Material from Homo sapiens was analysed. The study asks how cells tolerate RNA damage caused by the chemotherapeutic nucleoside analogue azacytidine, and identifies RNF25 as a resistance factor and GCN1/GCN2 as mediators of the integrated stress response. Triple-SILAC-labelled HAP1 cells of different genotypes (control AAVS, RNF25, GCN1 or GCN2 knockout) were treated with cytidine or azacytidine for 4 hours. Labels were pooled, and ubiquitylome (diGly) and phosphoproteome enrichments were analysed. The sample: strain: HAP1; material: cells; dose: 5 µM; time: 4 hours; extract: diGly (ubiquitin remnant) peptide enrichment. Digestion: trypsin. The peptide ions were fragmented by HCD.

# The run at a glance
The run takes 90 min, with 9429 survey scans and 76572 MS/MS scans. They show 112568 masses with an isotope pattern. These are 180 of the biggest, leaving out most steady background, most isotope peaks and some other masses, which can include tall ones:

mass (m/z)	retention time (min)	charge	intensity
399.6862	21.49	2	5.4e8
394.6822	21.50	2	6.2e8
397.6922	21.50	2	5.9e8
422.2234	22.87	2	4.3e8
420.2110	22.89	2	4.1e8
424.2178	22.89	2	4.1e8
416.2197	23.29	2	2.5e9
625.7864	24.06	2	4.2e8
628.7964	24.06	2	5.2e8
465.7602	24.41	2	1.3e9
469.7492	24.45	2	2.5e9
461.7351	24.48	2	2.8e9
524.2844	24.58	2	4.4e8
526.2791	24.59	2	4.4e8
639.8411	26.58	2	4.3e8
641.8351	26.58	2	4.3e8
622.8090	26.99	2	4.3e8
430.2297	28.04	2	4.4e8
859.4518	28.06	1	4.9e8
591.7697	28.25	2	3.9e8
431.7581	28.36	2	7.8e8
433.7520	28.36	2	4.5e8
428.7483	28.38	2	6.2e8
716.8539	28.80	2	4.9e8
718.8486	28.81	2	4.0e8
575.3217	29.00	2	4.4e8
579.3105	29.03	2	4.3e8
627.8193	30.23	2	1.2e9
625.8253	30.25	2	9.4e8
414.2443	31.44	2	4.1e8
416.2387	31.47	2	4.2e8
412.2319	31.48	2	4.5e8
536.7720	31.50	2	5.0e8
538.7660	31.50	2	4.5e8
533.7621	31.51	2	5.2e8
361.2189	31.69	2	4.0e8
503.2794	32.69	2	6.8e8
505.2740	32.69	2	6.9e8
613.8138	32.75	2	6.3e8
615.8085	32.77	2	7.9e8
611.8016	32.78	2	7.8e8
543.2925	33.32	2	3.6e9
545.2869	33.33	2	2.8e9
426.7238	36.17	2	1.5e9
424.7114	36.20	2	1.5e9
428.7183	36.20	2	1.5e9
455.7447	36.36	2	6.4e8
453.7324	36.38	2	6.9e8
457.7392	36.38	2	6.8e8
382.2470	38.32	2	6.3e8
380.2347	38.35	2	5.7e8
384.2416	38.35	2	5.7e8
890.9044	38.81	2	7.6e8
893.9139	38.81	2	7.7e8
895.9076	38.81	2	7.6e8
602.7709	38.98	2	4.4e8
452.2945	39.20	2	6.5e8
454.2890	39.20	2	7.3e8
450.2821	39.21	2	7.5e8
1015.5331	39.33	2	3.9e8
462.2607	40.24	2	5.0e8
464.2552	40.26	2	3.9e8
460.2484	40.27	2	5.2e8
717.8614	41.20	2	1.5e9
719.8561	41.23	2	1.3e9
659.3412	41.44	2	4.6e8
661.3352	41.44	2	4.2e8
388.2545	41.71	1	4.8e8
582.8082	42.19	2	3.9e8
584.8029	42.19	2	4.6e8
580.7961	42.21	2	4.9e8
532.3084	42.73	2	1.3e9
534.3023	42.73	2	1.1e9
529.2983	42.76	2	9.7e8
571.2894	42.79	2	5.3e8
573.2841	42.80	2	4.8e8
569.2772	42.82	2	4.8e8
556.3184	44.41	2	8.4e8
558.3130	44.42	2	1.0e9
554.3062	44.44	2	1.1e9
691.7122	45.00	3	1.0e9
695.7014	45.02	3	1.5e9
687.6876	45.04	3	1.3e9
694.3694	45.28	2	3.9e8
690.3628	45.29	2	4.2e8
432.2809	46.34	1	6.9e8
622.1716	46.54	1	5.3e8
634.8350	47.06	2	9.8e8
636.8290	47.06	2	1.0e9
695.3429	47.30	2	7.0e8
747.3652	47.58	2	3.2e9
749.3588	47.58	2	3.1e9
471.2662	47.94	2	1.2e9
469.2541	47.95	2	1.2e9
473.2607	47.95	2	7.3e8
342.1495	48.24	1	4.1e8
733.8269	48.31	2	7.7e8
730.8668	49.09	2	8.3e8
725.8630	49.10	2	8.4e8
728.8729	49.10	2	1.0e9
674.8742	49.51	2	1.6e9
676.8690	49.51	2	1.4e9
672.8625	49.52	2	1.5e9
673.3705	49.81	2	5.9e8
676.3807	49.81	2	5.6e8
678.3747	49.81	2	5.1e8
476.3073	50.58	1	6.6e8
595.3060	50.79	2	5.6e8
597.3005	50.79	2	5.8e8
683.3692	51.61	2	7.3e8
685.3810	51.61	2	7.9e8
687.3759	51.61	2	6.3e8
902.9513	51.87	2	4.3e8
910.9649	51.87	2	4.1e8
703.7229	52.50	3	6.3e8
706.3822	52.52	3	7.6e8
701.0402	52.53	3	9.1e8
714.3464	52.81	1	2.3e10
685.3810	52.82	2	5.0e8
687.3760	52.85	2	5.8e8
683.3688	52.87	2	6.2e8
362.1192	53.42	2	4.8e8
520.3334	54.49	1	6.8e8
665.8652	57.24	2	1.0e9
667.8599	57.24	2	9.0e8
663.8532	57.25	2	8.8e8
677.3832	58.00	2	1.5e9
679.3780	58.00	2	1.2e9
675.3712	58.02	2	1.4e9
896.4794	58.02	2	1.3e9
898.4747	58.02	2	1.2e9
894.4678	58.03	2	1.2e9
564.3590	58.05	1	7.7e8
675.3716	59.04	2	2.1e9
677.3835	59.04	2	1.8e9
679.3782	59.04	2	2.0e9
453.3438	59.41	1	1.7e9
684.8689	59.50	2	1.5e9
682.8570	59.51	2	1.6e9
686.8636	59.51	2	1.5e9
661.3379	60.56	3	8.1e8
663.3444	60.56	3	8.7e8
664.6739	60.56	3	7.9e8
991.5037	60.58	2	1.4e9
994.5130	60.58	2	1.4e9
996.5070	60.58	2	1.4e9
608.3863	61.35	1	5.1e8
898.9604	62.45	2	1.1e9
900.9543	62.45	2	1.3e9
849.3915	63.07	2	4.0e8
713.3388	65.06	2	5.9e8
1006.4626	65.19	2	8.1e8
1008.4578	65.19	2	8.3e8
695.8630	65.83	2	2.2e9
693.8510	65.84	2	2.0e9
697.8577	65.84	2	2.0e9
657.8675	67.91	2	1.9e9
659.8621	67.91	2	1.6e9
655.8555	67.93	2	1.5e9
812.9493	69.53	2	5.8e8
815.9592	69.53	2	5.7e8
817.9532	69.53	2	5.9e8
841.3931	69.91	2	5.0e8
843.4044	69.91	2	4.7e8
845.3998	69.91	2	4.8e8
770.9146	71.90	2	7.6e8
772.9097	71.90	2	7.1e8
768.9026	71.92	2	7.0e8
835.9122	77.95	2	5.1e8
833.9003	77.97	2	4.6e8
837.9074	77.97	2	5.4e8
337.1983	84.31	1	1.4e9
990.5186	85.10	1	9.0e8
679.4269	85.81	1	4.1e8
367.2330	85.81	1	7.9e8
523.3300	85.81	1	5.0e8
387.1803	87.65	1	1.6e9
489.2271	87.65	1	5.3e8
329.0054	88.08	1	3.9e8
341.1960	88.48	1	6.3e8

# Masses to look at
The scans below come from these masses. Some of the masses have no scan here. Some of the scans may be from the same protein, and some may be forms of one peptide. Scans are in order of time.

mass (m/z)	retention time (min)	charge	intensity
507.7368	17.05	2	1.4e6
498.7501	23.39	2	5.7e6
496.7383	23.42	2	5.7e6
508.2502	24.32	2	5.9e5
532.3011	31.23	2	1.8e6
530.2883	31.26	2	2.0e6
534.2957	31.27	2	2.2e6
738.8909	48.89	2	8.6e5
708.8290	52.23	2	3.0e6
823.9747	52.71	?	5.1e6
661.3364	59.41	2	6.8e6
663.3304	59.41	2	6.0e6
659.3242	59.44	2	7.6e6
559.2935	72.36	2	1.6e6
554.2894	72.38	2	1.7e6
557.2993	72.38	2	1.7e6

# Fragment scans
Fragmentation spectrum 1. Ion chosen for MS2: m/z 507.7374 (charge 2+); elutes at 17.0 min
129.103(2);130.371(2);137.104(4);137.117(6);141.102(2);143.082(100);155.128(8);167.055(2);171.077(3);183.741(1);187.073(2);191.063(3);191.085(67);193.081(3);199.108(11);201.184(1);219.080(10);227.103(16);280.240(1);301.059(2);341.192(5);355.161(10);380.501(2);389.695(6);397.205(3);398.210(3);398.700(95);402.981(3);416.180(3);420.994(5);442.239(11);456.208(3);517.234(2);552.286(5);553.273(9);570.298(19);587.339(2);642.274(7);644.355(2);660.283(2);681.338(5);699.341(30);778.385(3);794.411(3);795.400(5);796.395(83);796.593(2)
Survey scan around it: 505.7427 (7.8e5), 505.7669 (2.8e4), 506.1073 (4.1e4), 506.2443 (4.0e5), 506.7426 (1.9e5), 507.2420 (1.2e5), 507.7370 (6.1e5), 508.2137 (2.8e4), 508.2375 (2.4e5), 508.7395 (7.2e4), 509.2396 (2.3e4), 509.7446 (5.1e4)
Ranking:
  SMPEQTGEK[+8.0142] | 0.99
From: Large ribosomal subunit protein eL30 (RPL30, P62888)
Ions assigned:
| m/z | ion |
|---|---|
| 137.12 | y1-H2O |
| 155.13 | y1 |
| 187.07 | internal-GE |
| 191.09 | a2 |
| 199.11 | internal-PE-CO |
| 219.08 | b2 |
| 227.10 | internal-PE |
| 341.19 | y3 |
| 355.16 | internal-PEQ |
| 389.70 | y7-H2O^2 |
| 398.70 | y7^2 |
| 416.18 | internal-EQTG |
| 442.24 | y4 |
| 456.21 | internal-PEQT |
| 552.29 | y5-H2O |
| 553.27 | y5-NH3 |
| 570.30 | y5 |
| 642.27 | internal-PEQTGE |
| 699.34 | y6 |
| 778.39 | y7-H2O |
| 796.40 | y7 |

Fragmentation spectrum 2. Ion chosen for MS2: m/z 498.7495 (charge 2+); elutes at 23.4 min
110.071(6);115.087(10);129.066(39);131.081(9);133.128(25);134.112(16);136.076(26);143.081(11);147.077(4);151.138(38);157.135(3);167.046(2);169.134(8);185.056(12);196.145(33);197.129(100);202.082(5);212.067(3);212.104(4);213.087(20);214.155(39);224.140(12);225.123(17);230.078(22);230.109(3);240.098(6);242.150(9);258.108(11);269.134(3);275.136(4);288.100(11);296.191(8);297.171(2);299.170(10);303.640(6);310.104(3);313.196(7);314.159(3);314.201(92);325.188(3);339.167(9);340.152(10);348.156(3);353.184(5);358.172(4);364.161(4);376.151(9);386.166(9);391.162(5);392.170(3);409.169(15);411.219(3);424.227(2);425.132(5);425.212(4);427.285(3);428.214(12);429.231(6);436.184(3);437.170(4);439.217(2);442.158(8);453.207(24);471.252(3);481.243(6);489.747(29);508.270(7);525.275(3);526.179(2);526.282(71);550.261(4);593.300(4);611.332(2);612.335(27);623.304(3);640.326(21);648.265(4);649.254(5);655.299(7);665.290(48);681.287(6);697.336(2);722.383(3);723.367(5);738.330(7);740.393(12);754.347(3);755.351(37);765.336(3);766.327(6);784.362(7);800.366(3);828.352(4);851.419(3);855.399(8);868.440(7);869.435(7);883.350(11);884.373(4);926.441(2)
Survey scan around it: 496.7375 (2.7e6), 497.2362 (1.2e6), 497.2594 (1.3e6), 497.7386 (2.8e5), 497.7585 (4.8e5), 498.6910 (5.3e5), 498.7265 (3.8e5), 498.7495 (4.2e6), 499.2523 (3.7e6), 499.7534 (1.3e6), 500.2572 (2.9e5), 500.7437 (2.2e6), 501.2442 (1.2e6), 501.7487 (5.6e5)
Ranking:
  QIDNPDYK[+4.0251] | 0.99
From: Calreticulin (CALR, P27797)
Ions assigned:
| m/z | ion |
|---|---|
| 133.13 | y1-H2O |
| 134.11 | y1-NH3 |
| 136.08 | imm(Y) |
| 151.14 | y1 |
| 202.08 | internal-DN-CO |
| 212.10 | internal-NP |
| 213.09 | internal-PD |
| 214.16 | a2 |
| 224.14 | b2-H2O |
| 225.12 | b2-NH3 |
| 230.08 | internal-DN |
| 242.15 | b2 |
| 296.19 | y2-H2O |
| 297.17 | y2-NH3 |
| 314.20 | y2 |
| 339.17 | b3-H2O |
| 340.15 | b3-NH3 |
| 376.15 | internal-PDY |
| 411.22 | y3-H2O |
| 429.23 | y3 |
| 442.16 | internal-DNPD |
| 453.21 | b4-H2O |
| 489.75 | precursor-H2O^2 |
| 508.27 | y4-H2O |
| 526.28 | y4 |
| 550.26 | b5-H2O |
| 623.30 | y5-NH3 |
| 640.33 | y5 |
| 665.29 | b6-H2O |
| 738.33 | y6-NH3 |
| 755.35 | y6 |
| 828.35 | b7-H2O |
| 851.42 | y7-NH3 |
| 868.44 | y7 |
| 869.44 | y7 isotope |

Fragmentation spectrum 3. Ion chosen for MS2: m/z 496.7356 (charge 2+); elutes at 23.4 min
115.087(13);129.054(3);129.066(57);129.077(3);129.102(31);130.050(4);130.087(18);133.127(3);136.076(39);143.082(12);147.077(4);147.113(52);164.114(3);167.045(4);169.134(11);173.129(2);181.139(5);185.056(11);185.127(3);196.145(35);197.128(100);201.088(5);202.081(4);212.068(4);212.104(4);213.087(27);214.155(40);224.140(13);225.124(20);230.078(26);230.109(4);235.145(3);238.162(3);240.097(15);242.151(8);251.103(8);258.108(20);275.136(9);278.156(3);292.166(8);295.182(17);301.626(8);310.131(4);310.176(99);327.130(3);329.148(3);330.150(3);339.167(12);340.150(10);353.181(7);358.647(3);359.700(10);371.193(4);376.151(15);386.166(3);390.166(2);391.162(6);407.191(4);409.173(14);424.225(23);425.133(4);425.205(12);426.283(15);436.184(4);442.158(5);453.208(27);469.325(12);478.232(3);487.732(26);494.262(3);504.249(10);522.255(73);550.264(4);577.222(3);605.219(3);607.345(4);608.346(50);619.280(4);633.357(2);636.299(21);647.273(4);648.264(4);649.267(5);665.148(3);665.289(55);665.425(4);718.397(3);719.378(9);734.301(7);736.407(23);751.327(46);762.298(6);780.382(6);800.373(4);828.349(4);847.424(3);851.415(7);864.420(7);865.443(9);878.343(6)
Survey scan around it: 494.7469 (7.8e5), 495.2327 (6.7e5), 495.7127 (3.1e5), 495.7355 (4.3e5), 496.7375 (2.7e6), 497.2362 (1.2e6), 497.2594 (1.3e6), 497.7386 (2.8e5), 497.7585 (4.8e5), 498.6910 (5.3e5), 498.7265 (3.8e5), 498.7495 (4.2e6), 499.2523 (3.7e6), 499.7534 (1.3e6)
Relative to scan 2, this peptide measures about 4.03 Da lighter. Recurring here: that scan's b2. Moved by the same mass: scan 2's y1 to 147.11, y2 to 310.18, y3 to 425.21, y4 to 522.26, y5 to 636.30.
Ranking:
  QIDNPDYK | 0.99
From: Calreticulin (CALR, P27797)
Ions assigned:
| m/z | ion |
|---|---|
| 129.10 | y1-H2O |
| 130.09 | y1-NH3 |
| 136.08 | imm(Y) |
| 147.11 | y1 |
| 202.08 | internal-DN-CO |
| 212.10 | internal-NP |
| 213.09 | internal-PD |
| 214.16 | a2 |
| 224.14 | b2-H2O |
| 225.12 | b2-NH3 |
| 230.08 | internal-DN |
| 242.15 | b2 |
| 292.17 | y2-H2O |
| 310.18 | y2 |
| 327.13 | internal-DNP |
| 339.17 | b3-H2O |
| 340.15 | b3-NH3 |
| 376.15 | internal-PDY |
| 407.19 | y3-H2O |
| 425.21 | y3 |
| 442.16 | internal-DNPD |
| 453.21 | b4-H2O |
| 487.73 | precursor-H2O^2 |
| 504.25 | y4-H2O |
| 522.26 | y4 |
| 550.26 | b5-H2O |
| 619.28 | y5-NH3 |
| 636.30 | y5 |
| 665.29 | b6-H2O |
| 734.30 | y6-NH3 |
| 751.33 | y6 |
| 828.35 | b7-H2O |
| 864.42 | y7 |

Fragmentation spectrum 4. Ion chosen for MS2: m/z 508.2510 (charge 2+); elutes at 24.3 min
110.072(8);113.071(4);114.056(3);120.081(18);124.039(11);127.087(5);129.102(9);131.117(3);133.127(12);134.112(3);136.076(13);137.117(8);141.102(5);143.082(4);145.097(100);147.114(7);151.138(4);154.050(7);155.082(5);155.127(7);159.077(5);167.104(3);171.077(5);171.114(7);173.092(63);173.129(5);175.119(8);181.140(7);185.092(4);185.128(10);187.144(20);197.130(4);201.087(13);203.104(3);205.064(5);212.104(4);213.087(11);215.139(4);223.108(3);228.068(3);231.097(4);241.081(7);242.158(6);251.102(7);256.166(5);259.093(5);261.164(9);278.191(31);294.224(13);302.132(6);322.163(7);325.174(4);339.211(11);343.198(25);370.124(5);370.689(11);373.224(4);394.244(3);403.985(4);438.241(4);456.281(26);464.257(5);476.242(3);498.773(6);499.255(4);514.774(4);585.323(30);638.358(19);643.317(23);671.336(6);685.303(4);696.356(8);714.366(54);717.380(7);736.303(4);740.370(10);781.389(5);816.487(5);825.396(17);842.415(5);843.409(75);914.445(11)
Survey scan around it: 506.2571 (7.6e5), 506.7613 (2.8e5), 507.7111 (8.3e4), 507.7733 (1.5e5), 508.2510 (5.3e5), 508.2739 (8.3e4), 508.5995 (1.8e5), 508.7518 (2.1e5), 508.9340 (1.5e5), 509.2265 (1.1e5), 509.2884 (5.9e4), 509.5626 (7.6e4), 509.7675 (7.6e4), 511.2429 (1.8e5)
Ranking:
  TAEEELSAR[+10.0083] | 0.99
From: Bridge-like lipid transfer protein family member 2 (BLTP2, Q14667)
Ions assigned:
| m/z | ion |
|---|---|
| 145.10 | a2 |
| 155.08 | b2-H2O |
| 159.08 | internal-SA |
| 173.09 | b2 |
| 185.13 | y1 |
| 201.09 | internal-AE |
| 231.10 | internal-EE-CO |
| 241.08 | internal-EE-H2O |
| 256.17 | y2 |
| 259.09 | internal-EE |
| 302.13 | b3 |
| 343.20 | y3 |
| 456.28 | y4 |
| 585.32 | y5 |
| 696.36 | y6-H2O |
| 714.37 | y6 |
| 825.40 | y7-H2O |
| 843.41 | y7 |
| 914.45 | y8 |

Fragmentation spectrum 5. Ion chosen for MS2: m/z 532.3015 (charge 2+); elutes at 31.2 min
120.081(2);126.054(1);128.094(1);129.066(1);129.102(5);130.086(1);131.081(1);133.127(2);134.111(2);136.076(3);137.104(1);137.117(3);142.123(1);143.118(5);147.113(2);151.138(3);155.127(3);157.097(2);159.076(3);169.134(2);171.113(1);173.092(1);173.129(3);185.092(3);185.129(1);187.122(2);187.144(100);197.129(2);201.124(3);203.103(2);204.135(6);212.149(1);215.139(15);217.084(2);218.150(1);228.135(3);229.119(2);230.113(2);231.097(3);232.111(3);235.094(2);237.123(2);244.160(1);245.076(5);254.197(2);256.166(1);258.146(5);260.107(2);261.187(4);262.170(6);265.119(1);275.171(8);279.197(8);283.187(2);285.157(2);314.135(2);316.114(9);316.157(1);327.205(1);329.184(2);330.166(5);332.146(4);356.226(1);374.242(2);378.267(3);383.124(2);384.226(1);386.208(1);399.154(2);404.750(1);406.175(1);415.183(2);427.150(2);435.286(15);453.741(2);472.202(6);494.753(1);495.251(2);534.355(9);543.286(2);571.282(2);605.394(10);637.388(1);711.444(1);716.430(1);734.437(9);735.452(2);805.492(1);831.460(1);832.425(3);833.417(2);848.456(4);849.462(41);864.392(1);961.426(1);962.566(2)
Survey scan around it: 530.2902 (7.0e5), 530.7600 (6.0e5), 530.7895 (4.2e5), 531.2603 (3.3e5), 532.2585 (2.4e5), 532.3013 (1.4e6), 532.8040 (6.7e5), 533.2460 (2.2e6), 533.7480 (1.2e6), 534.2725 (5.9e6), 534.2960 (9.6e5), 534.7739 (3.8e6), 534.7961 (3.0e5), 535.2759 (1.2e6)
Ranking:
  TLDEAVGVQK[+4.0251] | 0.99
From: Bridge-like lipid transfer protein family member 2 (BLTP2, Q14667)
Ions assigned:
| m/z | ion |
|---|---|
| 129.10 | internal-VG-CO |
| 133.13 | y1-H2O |
| 134.11 | y1-NH3 |
| 143.12 | internal-AV-CO |
| 151.14 | y1 |
| 157.10 | internal-VG |
| 171.11 | internal-AV |
| 187.14 | a2 |
| 197.13 | b2-H2O |
| 201.12 | internal-LD-CO |
| 215.14 | b2 |
| 217.08 | internal-DE-CO |
| 228.14 | internal-VQ |
| 229.12 | internal-LD |
| 245.08 | internal-DE |
| 256.17 | internal-VGV |
| 261.19 | y2-H2O |
| 262.17 | y2-NH3 |
| 279.20 | y2 |
| 285.16 | internal-GVQ |
| 316.11 | internal-DEA |
| 327.21 | internal-AVGV |
| 330.17 | b3 |
| 378.27 | y3 |
| 384.23 | internal-VGVQ |
| 415.18 | internal-DEAV |
| 435.29 | y4 |
| 534.36 | y5 |
| 605.39 | y6 |
| 716.43 | y7-H2O |
| 734.44 | y7 |
| 831.46 | y8-H2O |
| 849.46 | y8 |

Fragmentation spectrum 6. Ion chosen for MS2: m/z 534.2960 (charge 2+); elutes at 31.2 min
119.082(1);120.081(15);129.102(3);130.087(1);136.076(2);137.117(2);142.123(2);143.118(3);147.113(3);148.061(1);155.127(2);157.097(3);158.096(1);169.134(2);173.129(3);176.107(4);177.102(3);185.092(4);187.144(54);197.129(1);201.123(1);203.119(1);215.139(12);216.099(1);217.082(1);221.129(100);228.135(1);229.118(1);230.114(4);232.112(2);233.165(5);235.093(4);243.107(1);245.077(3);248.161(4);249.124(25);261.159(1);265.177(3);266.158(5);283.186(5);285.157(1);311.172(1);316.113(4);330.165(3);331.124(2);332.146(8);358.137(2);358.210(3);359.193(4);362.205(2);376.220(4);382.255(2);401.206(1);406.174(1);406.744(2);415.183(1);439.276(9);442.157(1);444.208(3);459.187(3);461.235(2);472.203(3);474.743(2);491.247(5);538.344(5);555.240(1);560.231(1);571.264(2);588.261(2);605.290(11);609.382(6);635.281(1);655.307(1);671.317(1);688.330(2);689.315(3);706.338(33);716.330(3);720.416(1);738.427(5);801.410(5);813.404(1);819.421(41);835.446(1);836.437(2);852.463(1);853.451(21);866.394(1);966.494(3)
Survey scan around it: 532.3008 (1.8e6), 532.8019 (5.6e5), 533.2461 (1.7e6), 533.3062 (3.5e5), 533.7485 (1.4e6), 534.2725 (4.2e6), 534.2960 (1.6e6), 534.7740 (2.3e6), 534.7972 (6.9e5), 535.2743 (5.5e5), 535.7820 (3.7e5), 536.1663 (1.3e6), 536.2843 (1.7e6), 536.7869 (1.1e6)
Against scan 5, the neutral mass is about 3.99 Da heavier. Recurring here: scan 5's b2 and b3. Moved by the same mass: that scan's y1 to 155.13, y2 to 283.19, y3 to 382.26, y4 to 439.28, y5 to 538.34.
Ranking:
  TLDEAVGVQK[+8.0142] | 0.99
From: Bridge-like lipid transfer protein family member 2 (BLTP2, Q14667)
Ions assigned:
| m/z | ion |
|---|---|
| 137.12 | y1-H2O |
| 155.13 | y1 |
| 187.14 | a2 |
| 197.13 | b2-H2O |
| 215.14 | b2 |
| 228.14 | internal-AVG |
| 261.16 | y5-NH3^2 |
| 265.18 | y2-H2O |
| 266.16 | y2-NH3 |
| 283.19 | y2 |
| 285.16 | internal-GVQ |
| 316.11 | internal-DEA |
| 330.17 | b3 |
| 382.26 | y3 |
| 415.18 | internal-DEAV |
| 439.28 | y4 |
| 538.34 | y5 |
| 609.38 | y6 |
| 720.42 | y7-H2O |
| 738.43 | y7 |
| 835.45 | y8-H2O |
| 853.45 | y8 |

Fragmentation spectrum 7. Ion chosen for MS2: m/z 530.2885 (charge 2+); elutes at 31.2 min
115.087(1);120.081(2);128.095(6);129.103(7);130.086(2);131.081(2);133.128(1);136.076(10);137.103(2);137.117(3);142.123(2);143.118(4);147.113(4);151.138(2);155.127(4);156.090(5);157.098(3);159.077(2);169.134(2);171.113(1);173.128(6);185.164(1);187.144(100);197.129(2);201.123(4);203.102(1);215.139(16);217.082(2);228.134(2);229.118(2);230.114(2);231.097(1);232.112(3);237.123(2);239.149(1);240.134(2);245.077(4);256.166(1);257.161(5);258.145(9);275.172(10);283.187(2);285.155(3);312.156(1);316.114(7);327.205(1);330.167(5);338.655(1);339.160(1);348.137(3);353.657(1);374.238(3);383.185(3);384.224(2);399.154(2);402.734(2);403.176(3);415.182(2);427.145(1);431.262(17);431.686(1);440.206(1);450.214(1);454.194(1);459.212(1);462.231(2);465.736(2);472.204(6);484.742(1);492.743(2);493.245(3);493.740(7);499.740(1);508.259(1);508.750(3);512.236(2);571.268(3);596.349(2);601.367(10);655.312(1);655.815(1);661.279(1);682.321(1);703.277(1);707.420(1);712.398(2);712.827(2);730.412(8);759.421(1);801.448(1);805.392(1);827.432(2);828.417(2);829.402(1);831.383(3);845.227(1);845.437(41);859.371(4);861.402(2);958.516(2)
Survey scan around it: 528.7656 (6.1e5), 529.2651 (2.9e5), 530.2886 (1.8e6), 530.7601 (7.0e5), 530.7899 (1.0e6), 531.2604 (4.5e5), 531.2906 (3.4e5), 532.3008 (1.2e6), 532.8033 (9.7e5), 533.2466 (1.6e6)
Relative to scan 5, this peptide measures about 4.03 Da lighter. The peaks in common include that scan's b2 and b3. Moved by the same mass: that scan's y1 to 147.11, y2 to 275.17, y3 to 374.24, y4 to 431.26, y6 to 601.37.
Ranking:
  TLDEAVGVQK | 0.99
From: Bridge-like lipid transfer protein family member 2 (BLTP2, Q14667)
Ions assigned:
| m/z | ion |
|---|---|
| 129.10 | y1-H2O |
| 130.09 | y1-NH3 |
| 143.12 | internal-AV-CO |
| 147.11 | y1 |
| 157.10 | internal-VG |
| 171.11 | internal-AV |
| 187.14 | a2 |
| 197.13 | b2-H2O |
| 201.12 | internal-LD-CO |
| 215.14 | b2 |
| 217.08 | internal-DE-CO |
| 228.13 | internal-VQ |
| 229.12 | internal-LD |
| 245.08 | internal-DE |
| 256.17 | internal-VGV |
| 257.16 | y2-H2O |
| 258.15 | y2-NH3 |
| 275.17 | y2 |
| 285.16 | internal-GVQ |
| 312.16 | b3-H2O |
| 316.11 | internal-DEA |
| 327.21 | internal-AVGV |
| 330.17 | b3 |
| 374.24 | y3 |
| 384.22 | internal-VGVQ |
| 415.18 | internal-DEAV |
| 431.26 | y4 |
| 459.21 | b4 |
| 512.24 | b5-H2O |
| 601.37 | y6 |
| 712.40 | y7-H2O |
| 730.41 | y7 |
| 827.43 | y8-H2O |
| 828.42 | y8-NH3 |
| 845.44 | y8 |
| 958.52 | y9 |

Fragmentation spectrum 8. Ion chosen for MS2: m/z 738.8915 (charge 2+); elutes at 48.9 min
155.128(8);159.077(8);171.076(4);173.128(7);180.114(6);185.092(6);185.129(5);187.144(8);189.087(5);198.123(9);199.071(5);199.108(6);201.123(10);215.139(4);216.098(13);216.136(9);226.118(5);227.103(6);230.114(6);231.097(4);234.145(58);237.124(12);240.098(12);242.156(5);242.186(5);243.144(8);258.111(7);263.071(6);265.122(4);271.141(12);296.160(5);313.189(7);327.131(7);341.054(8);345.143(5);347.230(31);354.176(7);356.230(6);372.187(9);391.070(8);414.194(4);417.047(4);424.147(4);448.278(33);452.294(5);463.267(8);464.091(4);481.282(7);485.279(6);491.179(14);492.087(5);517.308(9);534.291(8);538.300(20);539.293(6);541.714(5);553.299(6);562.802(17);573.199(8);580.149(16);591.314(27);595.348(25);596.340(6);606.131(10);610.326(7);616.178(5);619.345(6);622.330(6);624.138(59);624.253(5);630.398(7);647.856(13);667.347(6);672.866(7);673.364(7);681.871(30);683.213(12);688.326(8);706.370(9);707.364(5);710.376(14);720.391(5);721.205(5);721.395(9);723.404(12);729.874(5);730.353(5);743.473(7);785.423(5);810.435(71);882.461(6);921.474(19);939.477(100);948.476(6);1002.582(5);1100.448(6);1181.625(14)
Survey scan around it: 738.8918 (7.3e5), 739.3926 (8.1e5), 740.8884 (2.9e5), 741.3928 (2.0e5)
Ranking:
  [-17.0265]-QALK[+114.0429]ESQFTLSK | 0.99
From: General transcription factor IIH subunit 3 (GTF2H3, Q13889)
Ions assigned:
| m/z | ion |
|---|---|
| 173.13 | internal-LS-CO |
| 185.13 | internal-AL |
| 187.14 | internal-TL-CO |
| 201.12 | internal-LS |
| 215.14 | internal-TL |
| 216.10 | internal-SQ |
| 216.14 | y2-H2O |
| 234.15 | y2 |
| 296.16 | b3 |
| 327.13 | internal-ESQ-H2O |
| 345.14 | internal-ESQ |
| 347.23 | y3 |
| 354.18 | internal-K[+114.0429]E-H2O |
| 356.23 | internal-LK[+114.0429] |
| 372.19 | internal-K[+114.0429]E |
| 448.28 | y4 |
| 538.30 | b4 |
| 591.31 | y9^2 |
| 595.35 | y5 |
| 622.33 | b10^2 |
| 647.86 | y10^2 |
| 667.35 | b5 |
| 706.37 | y6-NH3 |
| 723.40 | y6 |
| 729.87 | precursor-H2O^2 |
| 810.44 | y7 |
| 921.47 | y8-H2O |
| 939.48 | y8 |
| 1181.63 | y9 |

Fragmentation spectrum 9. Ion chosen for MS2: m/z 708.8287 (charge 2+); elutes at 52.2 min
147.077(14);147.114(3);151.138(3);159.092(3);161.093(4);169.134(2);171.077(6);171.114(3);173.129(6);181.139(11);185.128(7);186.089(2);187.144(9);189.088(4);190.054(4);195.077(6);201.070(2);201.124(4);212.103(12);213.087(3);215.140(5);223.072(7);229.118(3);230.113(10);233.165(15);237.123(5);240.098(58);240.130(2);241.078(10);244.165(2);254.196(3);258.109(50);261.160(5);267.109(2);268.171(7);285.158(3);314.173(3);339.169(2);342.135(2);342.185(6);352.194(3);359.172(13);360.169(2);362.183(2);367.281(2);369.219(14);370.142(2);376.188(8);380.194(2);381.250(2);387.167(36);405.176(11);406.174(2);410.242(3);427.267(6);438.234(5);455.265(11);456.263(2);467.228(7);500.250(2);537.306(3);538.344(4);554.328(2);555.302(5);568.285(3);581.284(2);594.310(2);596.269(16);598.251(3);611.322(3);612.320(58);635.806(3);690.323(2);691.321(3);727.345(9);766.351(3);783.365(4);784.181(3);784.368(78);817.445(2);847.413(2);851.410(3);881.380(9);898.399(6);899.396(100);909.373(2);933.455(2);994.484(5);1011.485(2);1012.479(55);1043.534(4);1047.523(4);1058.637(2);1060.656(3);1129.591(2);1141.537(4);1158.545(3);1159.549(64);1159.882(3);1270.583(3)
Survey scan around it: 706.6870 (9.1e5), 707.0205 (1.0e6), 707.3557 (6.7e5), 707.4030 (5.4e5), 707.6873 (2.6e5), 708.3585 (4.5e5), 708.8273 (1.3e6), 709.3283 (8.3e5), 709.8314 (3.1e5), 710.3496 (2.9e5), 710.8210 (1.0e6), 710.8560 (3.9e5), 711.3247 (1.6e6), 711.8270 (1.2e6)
Ranking:
  EQFLDGDGWTSR[+6.0201] | 0.99
From: Calreticulin (CALR, P27797)
Ions assigned:
| m/z | ion |
|---|---|
| 159.09 | imm(W) |
| 161.09 | internal-TS-CO |
| 171.08 | internal-TS-H2O |
| 181.14 | y1 |
| 189.09 | internal-TS |
| 201.12 | internal-LD-CO |
| 229.12 | internal-LD |
| 230.11 | a2 |
| 233.17 | internal-FL-CO |
| 240.10 | b2-H2O |
| 258.11 | b2 |
| 261.16 | internal-FL |
| 268.17 | y2 |
| 352.19 | y3-NH3 |
| 369.22 | y3 |
| 376.19 | internal-FLD |
| 387.17 | b3-H2O |
| 405.18 | b3 |
| 500.25 | b4-H2O |
| 555.30 | y4 |
| 594.31 | y5-H2O |
| 612.32 | y5 |
| 727.35 | y6 |
| 766.35 | y7-H2O |
| 784.37 | y7 |
| 881.38 | y8-H2O |
| 899.40 | y8 |
| 1012.48 | y9 |
| 1141.54 | y10-H2O |
| 1159.55 | y10 |
| 1270.58 | y11-NH3 |

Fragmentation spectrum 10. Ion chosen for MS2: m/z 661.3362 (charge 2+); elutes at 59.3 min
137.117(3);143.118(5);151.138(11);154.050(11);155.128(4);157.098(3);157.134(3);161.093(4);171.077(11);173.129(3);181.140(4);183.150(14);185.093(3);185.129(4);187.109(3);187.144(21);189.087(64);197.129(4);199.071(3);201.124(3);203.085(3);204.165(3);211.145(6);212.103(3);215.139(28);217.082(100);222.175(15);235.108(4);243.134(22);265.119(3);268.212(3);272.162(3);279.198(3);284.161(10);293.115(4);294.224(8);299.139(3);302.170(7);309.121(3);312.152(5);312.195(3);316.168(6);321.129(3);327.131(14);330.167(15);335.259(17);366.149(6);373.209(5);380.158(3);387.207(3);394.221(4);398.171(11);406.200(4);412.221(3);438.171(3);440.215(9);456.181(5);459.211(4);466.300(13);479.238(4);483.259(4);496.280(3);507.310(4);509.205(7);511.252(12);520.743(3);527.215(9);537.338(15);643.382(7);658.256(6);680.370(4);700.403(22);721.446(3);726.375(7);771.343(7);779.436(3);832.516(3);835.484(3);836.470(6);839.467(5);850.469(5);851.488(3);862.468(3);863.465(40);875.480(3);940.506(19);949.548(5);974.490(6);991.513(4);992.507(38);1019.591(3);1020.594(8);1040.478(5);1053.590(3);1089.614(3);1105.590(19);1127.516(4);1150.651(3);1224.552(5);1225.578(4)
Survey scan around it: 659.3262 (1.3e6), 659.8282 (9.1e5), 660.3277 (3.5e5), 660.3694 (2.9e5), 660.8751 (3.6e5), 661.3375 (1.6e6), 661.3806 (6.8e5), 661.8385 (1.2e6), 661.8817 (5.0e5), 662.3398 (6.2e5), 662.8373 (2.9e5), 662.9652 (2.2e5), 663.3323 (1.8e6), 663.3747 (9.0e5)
Ranking:
  SEIEYYAMLAK[+4.0251] | 0.99
From: Large ribosomal subunit protein eL30 (RPL30, P62888)
Ions assigned:
| m/z | ion |
|---|---|
| 151.14 | y1 |
| 157.13 | internal-LA-CO |
| 185.13 | internal-LA |
| 189.09 | a2 |
| 199.07 | b2-H2O |
| 203.09 | internal-AM |
| 204.17 | y2-H2O |
| 215.14 | internal-EI-CO |
| 217.08 | b2 |
| 222.18 | y2 |
| 235.11 | internal-YA |
| 243.13 | internal-EI |
| 265.12 | internal-EY-CO |
| 293.12 | internal-EY |
| 302.17 | a3 |
| 316.17 | internal-AML |
| 330.17 | b3 |
| 335.26 | y3 |
| 366.15 | internal-YAM |
| 387.21 | internal-AMLA |
| 398.17 | internal-YYA |
| 406.20 | internal-IEY |
| 456.18 | internal-EYY |
| 459.21 | b4 |
| 466.30 | y4 |
| 527.22 | internal-EYYA |
| 537.34 | y5 |
| 700.40 | y6 |
| 863.47 | y7 |
| 974.49 | y8-H2O |
| 992.51 | y8 |
| 1105.59 | y9 |

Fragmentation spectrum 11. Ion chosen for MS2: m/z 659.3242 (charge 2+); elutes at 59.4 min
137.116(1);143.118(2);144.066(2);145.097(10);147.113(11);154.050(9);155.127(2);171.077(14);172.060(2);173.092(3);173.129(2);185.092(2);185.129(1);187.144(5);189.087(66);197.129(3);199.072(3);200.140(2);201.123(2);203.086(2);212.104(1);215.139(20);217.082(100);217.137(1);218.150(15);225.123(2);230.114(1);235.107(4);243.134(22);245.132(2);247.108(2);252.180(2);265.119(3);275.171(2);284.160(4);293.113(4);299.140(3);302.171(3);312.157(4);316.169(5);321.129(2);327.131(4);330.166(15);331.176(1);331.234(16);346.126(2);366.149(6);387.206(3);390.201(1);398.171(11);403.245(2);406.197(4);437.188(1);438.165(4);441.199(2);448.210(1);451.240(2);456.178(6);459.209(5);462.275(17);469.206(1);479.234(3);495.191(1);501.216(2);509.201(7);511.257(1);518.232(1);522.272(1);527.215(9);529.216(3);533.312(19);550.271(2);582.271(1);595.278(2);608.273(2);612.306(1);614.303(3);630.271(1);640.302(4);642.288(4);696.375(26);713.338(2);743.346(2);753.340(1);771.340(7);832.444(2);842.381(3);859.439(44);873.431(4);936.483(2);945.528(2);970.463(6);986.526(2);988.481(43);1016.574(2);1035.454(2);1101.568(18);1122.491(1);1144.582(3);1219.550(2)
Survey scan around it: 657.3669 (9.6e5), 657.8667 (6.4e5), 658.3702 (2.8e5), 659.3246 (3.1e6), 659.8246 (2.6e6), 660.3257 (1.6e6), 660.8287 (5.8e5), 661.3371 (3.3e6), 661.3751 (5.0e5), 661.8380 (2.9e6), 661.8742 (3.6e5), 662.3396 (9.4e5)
Against scan 10, the neutral mass is about 4.02 Da lighter. The peaks in common include scan 10's b2, b3 and b4. Moved by the same mass: that scan's y1 to 147.11, y2 to 218.15, y3 to 331.23, y4 to 462.28, y5 to 533.31.
Ranking:
  SEIEYYAMLAK | 0.99
From: Large ribosomal subunit protein eL30 (RPL30, P62888)
Ions assigned:
| m/z | ion |
|---|---|
| 147.11 | y1 |
| 185.13 | internal-LA |
| 189.09 | a2 |
| 199.07 | b2-H2O |
| 200.14 | y2-H2O |
| 201.12 | y2-NH3 |
| 203.09 | internal-AM |
| 215.14 | internal-EI-CO |
| 217.08 | b2 |
| 217.14 | internal-ML-CO |
| 218.15 | y2 |
| 225.12 | internal-EI-H2O |
| 235.11 | internal-YA |
| 243.13 | internal-EI |
| 245.13 | internal-ML |
| 265.12 | internal-EY-CO |
| 293.11 | internal-EY |
| 302.17 | a3 |
| 312.16 | b3-H2O |
| 316.17 | internal-AML |
| 330.17 | b3 |
| 331.23 | y3 |
| 366.15 | internal-YAM |
| 387.21 | internal-AMLA |
| 398.17 | internal-YYA |
| 406.20 | internal-IEY |
| 438.17 | internal-EYY-H2O |
| 441.20 | b4-H2O |
| 456.18 | internal-EYY |
| 459.21 | b4 |
| 462.28 | y4 |
| 479.23 | internal-YAML |
| 527.22 | internal-EYYA |
| 533.31 | y5 |
| 696.38 | y6 |
| 859.44 | y7 |
| 970.46 | y8-H2O |
| 988.48 | y8 |
| 1101.57 | y9 |

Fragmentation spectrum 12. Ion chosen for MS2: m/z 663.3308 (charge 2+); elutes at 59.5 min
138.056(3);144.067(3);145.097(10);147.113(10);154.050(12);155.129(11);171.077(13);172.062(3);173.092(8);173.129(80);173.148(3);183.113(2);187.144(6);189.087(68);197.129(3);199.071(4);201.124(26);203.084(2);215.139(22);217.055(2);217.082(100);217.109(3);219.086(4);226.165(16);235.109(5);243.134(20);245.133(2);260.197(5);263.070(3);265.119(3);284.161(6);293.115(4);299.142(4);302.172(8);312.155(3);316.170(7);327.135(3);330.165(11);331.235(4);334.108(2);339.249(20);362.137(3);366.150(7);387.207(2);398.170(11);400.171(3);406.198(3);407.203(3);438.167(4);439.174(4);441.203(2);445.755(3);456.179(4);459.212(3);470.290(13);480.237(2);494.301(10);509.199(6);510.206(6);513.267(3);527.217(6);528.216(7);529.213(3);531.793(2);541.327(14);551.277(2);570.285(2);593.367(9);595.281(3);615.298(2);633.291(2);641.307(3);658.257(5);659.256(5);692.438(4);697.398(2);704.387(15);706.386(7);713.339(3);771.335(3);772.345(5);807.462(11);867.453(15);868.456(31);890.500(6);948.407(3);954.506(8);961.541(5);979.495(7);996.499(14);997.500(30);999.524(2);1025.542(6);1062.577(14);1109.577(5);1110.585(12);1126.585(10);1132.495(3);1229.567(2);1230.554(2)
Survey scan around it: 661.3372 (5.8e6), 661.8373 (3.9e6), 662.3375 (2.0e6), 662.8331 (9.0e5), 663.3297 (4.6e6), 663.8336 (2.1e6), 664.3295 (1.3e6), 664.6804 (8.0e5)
Relative to scan 11, the neutral mass is about 8.01 Da heavier. Recurring here: scan 11's b2, b3 and b4. Shifted by that mass: that scan's y1 to 155.13, y2 to 226.17, y3 to 339.25, y4 to 470.29, y5 to 541.33.
Ranking:
  SEIEYYAMLAK[+8.0142] | 0.99
From: Large ribosomal subunit protein eL30 (RPL30, P62888)
Ions assigned:
| m/z | ion |
|---|---|
| 155.13 | y1 |
| 189.09 | a2 |
| 199.07 | b2-H2O |
| 217.08 | b2 |
| 226.17 | y2 |
| 302.17 | a3 |
| 312.16 | b3-H2O |
| 316.17 | internal-AML |
| 330.17 | b3 |
| 339.25 | y3 |
| 366.15 | internal-YAM |
| 387.21 | internal-AMLA |
| 398.17 | internal-YYA |
| 406.20 | internal-IEY |
| 438.17 | internal-EYY-H2O |
| 441.20 | b4-H2O |
| 456.18 | internal-EYY |
| 459.21 | b4 |
| 470.29 | y4 |
| 527.22 | internal-EYYA |
| 529.21 | internal-YYAM |
| 541.33 | y5 |
| 704.39 | y6 |
| 867.45 | y7 |
| 996.50 | y8 |
| 1109.58 | y9 |

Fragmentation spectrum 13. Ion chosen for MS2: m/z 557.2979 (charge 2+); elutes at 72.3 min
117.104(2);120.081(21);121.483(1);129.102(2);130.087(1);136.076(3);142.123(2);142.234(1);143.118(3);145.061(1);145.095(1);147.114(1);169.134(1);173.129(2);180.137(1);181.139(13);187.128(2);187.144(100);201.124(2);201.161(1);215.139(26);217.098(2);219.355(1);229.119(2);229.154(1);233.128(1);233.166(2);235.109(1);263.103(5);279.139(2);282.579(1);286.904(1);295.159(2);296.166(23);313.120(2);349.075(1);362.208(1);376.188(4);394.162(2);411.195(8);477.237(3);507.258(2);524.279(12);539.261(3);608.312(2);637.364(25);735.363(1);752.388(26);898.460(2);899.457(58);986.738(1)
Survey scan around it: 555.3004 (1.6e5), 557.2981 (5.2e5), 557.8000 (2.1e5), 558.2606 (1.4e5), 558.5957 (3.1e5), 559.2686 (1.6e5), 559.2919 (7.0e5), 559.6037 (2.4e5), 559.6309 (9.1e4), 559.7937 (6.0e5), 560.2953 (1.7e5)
Ranking:
  TLFDILDDR[+6.0201] | 0.99
From: Suppressor APC domain-containing protein 2 (SAPCD2, Q86UD0)
Ions assigned:
| m/z | ion |
|---|---|
| 120.08 | imm(F) |
| 181.14 | y1 |
| 187.14 | a2 |
| 201.12 | internal-DI-CO |
| 215.14 | b2 |
| 229.12 | internal-DI |
| 235.11 | internal-FD-CO |
| 263.10 | internal-FD |
| 279.14 | y2-NH3 |
| 296.17 | y2 |
| 362.21 | b3 |
| 376.19 | internal-LFD |
| 394.16 | y3-NH3 |
| 411.20 | y3 |
| 477.24 | b4 |
| 507.26 | y4-NH3 |
| 524.28 | y4 |
| 637.36 | y5 |
| 735.36 | y6-NH3 |
| 752.39 | y6 |
| 899.46 | y7 |

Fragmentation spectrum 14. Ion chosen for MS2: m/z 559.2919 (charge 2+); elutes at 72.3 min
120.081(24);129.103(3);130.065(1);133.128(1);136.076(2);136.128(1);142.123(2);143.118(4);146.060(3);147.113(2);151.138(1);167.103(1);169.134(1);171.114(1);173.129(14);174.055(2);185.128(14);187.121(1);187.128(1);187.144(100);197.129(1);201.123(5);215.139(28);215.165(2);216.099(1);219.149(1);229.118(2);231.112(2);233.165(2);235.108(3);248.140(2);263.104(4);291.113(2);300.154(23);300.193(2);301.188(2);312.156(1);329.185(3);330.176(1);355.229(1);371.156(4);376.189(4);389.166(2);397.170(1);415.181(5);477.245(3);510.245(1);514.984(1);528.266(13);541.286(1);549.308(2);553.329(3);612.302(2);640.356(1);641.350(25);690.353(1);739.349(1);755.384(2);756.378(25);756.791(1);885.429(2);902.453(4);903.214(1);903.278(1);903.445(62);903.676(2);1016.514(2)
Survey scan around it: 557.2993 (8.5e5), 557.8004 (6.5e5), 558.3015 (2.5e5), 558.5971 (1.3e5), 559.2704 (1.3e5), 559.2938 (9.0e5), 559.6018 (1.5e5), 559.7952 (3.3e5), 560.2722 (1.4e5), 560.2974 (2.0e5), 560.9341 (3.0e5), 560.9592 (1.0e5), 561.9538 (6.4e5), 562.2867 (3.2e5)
Relative to scan 13, the neutral mass is about 3.99 Da heavier. Recurring here: that scan's b2. Shifted by that mass: scan 13's y1 to 185.13, y2 to 300.15, y3 to 415.18, y4 to 528.27, y5 to 641.35.
Ranking:
  TLFDILDDR[+10.0083] | 0.99
From: Suppressor APC domain-containing protein 2 (SAPCD2, Q86UD0)
Ions assigned:
| m/z | ion |
|---|---|
| 120.08 | imm(F) |
| 185.13 | y1 |
| 187.14 | a2 |
| 197.13 | b2-H2O |
| 201.12 | internal-DI-CO |
| 215.14 | b2 |
| 229.12 | internal-DI |
| 235.11 | internal-FD-CO |
| 263.10 | internal-FD |
| 300.15 | y2 |
| 376.19 | internal-LFD |
| 397.17 | y3-H2O |
| 415.18 | y3 |
| 528.27 | y4 |
| 641.35 | y5 |
| 739.35 | y6-NH3 |
| 756.38 | y6 |
| 885.43 | y7-H2O |
| 903.45 | y7 |

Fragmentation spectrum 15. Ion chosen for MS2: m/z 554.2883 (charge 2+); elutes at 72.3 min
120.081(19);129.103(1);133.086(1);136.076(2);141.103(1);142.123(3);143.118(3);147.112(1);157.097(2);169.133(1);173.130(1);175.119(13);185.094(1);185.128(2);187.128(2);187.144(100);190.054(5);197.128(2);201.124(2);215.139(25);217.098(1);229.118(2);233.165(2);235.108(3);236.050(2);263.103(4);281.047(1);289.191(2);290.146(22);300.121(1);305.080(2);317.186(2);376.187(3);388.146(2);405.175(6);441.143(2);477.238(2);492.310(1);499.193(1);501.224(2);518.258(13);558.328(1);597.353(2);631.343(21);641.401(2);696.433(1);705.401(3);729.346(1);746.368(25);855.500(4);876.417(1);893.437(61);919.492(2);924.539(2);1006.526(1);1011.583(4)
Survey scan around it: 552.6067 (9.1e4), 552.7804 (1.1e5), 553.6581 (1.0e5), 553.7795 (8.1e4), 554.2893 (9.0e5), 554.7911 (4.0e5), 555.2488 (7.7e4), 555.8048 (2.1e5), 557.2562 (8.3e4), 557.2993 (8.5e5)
Against scan 13, the neutral mass is about 6.02 Da lighter. Shared peaks include scan 13's b2 and b4. Moved by the same mass: that scan's y1 to 175.12, y2 to 290.15, y3 to 405.18, y4 to 518.26, y5 to 631.34.
Ranking:
  TLFDILDDR | 0.99
From: Suppressor APC domain-containing protein 2 (SAPCD2, Q86UD0)
Ions assigned:
| m/z | ion |
|---|---|
| 120.08 | imm(F) |
| 175.12 | y1 |
| 187.14 | a2 |
| 197.13 | b2-H2O |
| 201.12 | internal-DI-CO |
| 215.14 | b2 |
| 229.12 | internal-DI |
| 235.11 | internal-FD-CO |
| 263.10 | internal-FD |
| 290.15 | y2 |
| 376.19 | internal-LFD |
| 388.15 | y3-NH3 |
| 405.18 | y3 |
| 477.24 | b4 |
| 518.26 | y4 |
| 631.34 | y5 |
| 729.35 | y6-NH3 |
| 746.37 | y6 |
| 876.42 | y7-NH3 |
| 893.44 | y7 |
| 1006.53 | y8 |

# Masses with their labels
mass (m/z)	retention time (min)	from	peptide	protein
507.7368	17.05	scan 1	SMPEQTGEK[+8.0142]	RPL30
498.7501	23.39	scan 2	QIDNPDYK[+4.0251]	CALR
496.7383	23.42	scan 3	QIDNPDYK	CALR
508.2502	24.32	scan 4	TAEEELSAR[+10.0083]	BLTP2
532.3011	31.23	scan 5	TLDEAVGVQK[+4.0251]	BLTP2
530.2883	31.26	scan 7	TLDEAVGVQK	BLTP2
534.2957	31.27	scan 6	TLDEAVGVQK[+8.0142]	BLTP2
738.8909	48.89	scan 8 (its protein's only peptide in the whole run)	[-17.0265]-QALK[+114.0429]ESQFTLSK	GTF2H3 (rests on one peptide)
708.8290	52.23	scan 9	EQFLDGDGWTSR[+6.0201]	CALR
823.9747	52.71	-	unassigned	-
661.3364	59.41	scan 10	SEIEYYAMLAK[+4.0251]	RPL30
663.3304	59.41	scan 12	SEIEYYAMLAK[+8.0142]	RPL30
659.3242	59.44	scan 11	SEIEYYAMLAK	RPL30
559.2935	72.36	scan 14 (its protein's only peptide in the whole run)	TLFDILDDR[+10.0083]	SAPCD2 (rests on one peptide)
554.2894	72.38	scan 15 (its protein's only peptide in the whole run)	TLFDILDDR	SAPCD2 (rests on one peptide)
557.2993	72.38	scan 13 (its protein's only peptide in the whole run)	TLFDILDDR[+6.0201]	SAPCD2 (rests on one peptide)

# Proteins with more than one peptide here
- Scans 1, 10, 11 and 12: 2 peptides of Large ribosomal subunit protein eL30 (RPL30, P62888). These scans cover residues 58-68 and 107-115 of its 115 residues.
- Scans 2, 3 and 9: 2 peptides of Calreticulin (CALR, P27797). These scans cover residues 25-36 and 279-286 of its 417 residues.
- Scans 4, 5, 6 and 7: 2 peptides of Bridge-like lipid transfer protein family member 2 (BLTP2, Q14667). These scans cover residues 837-846 and 1430-1438 of its 2235 residues.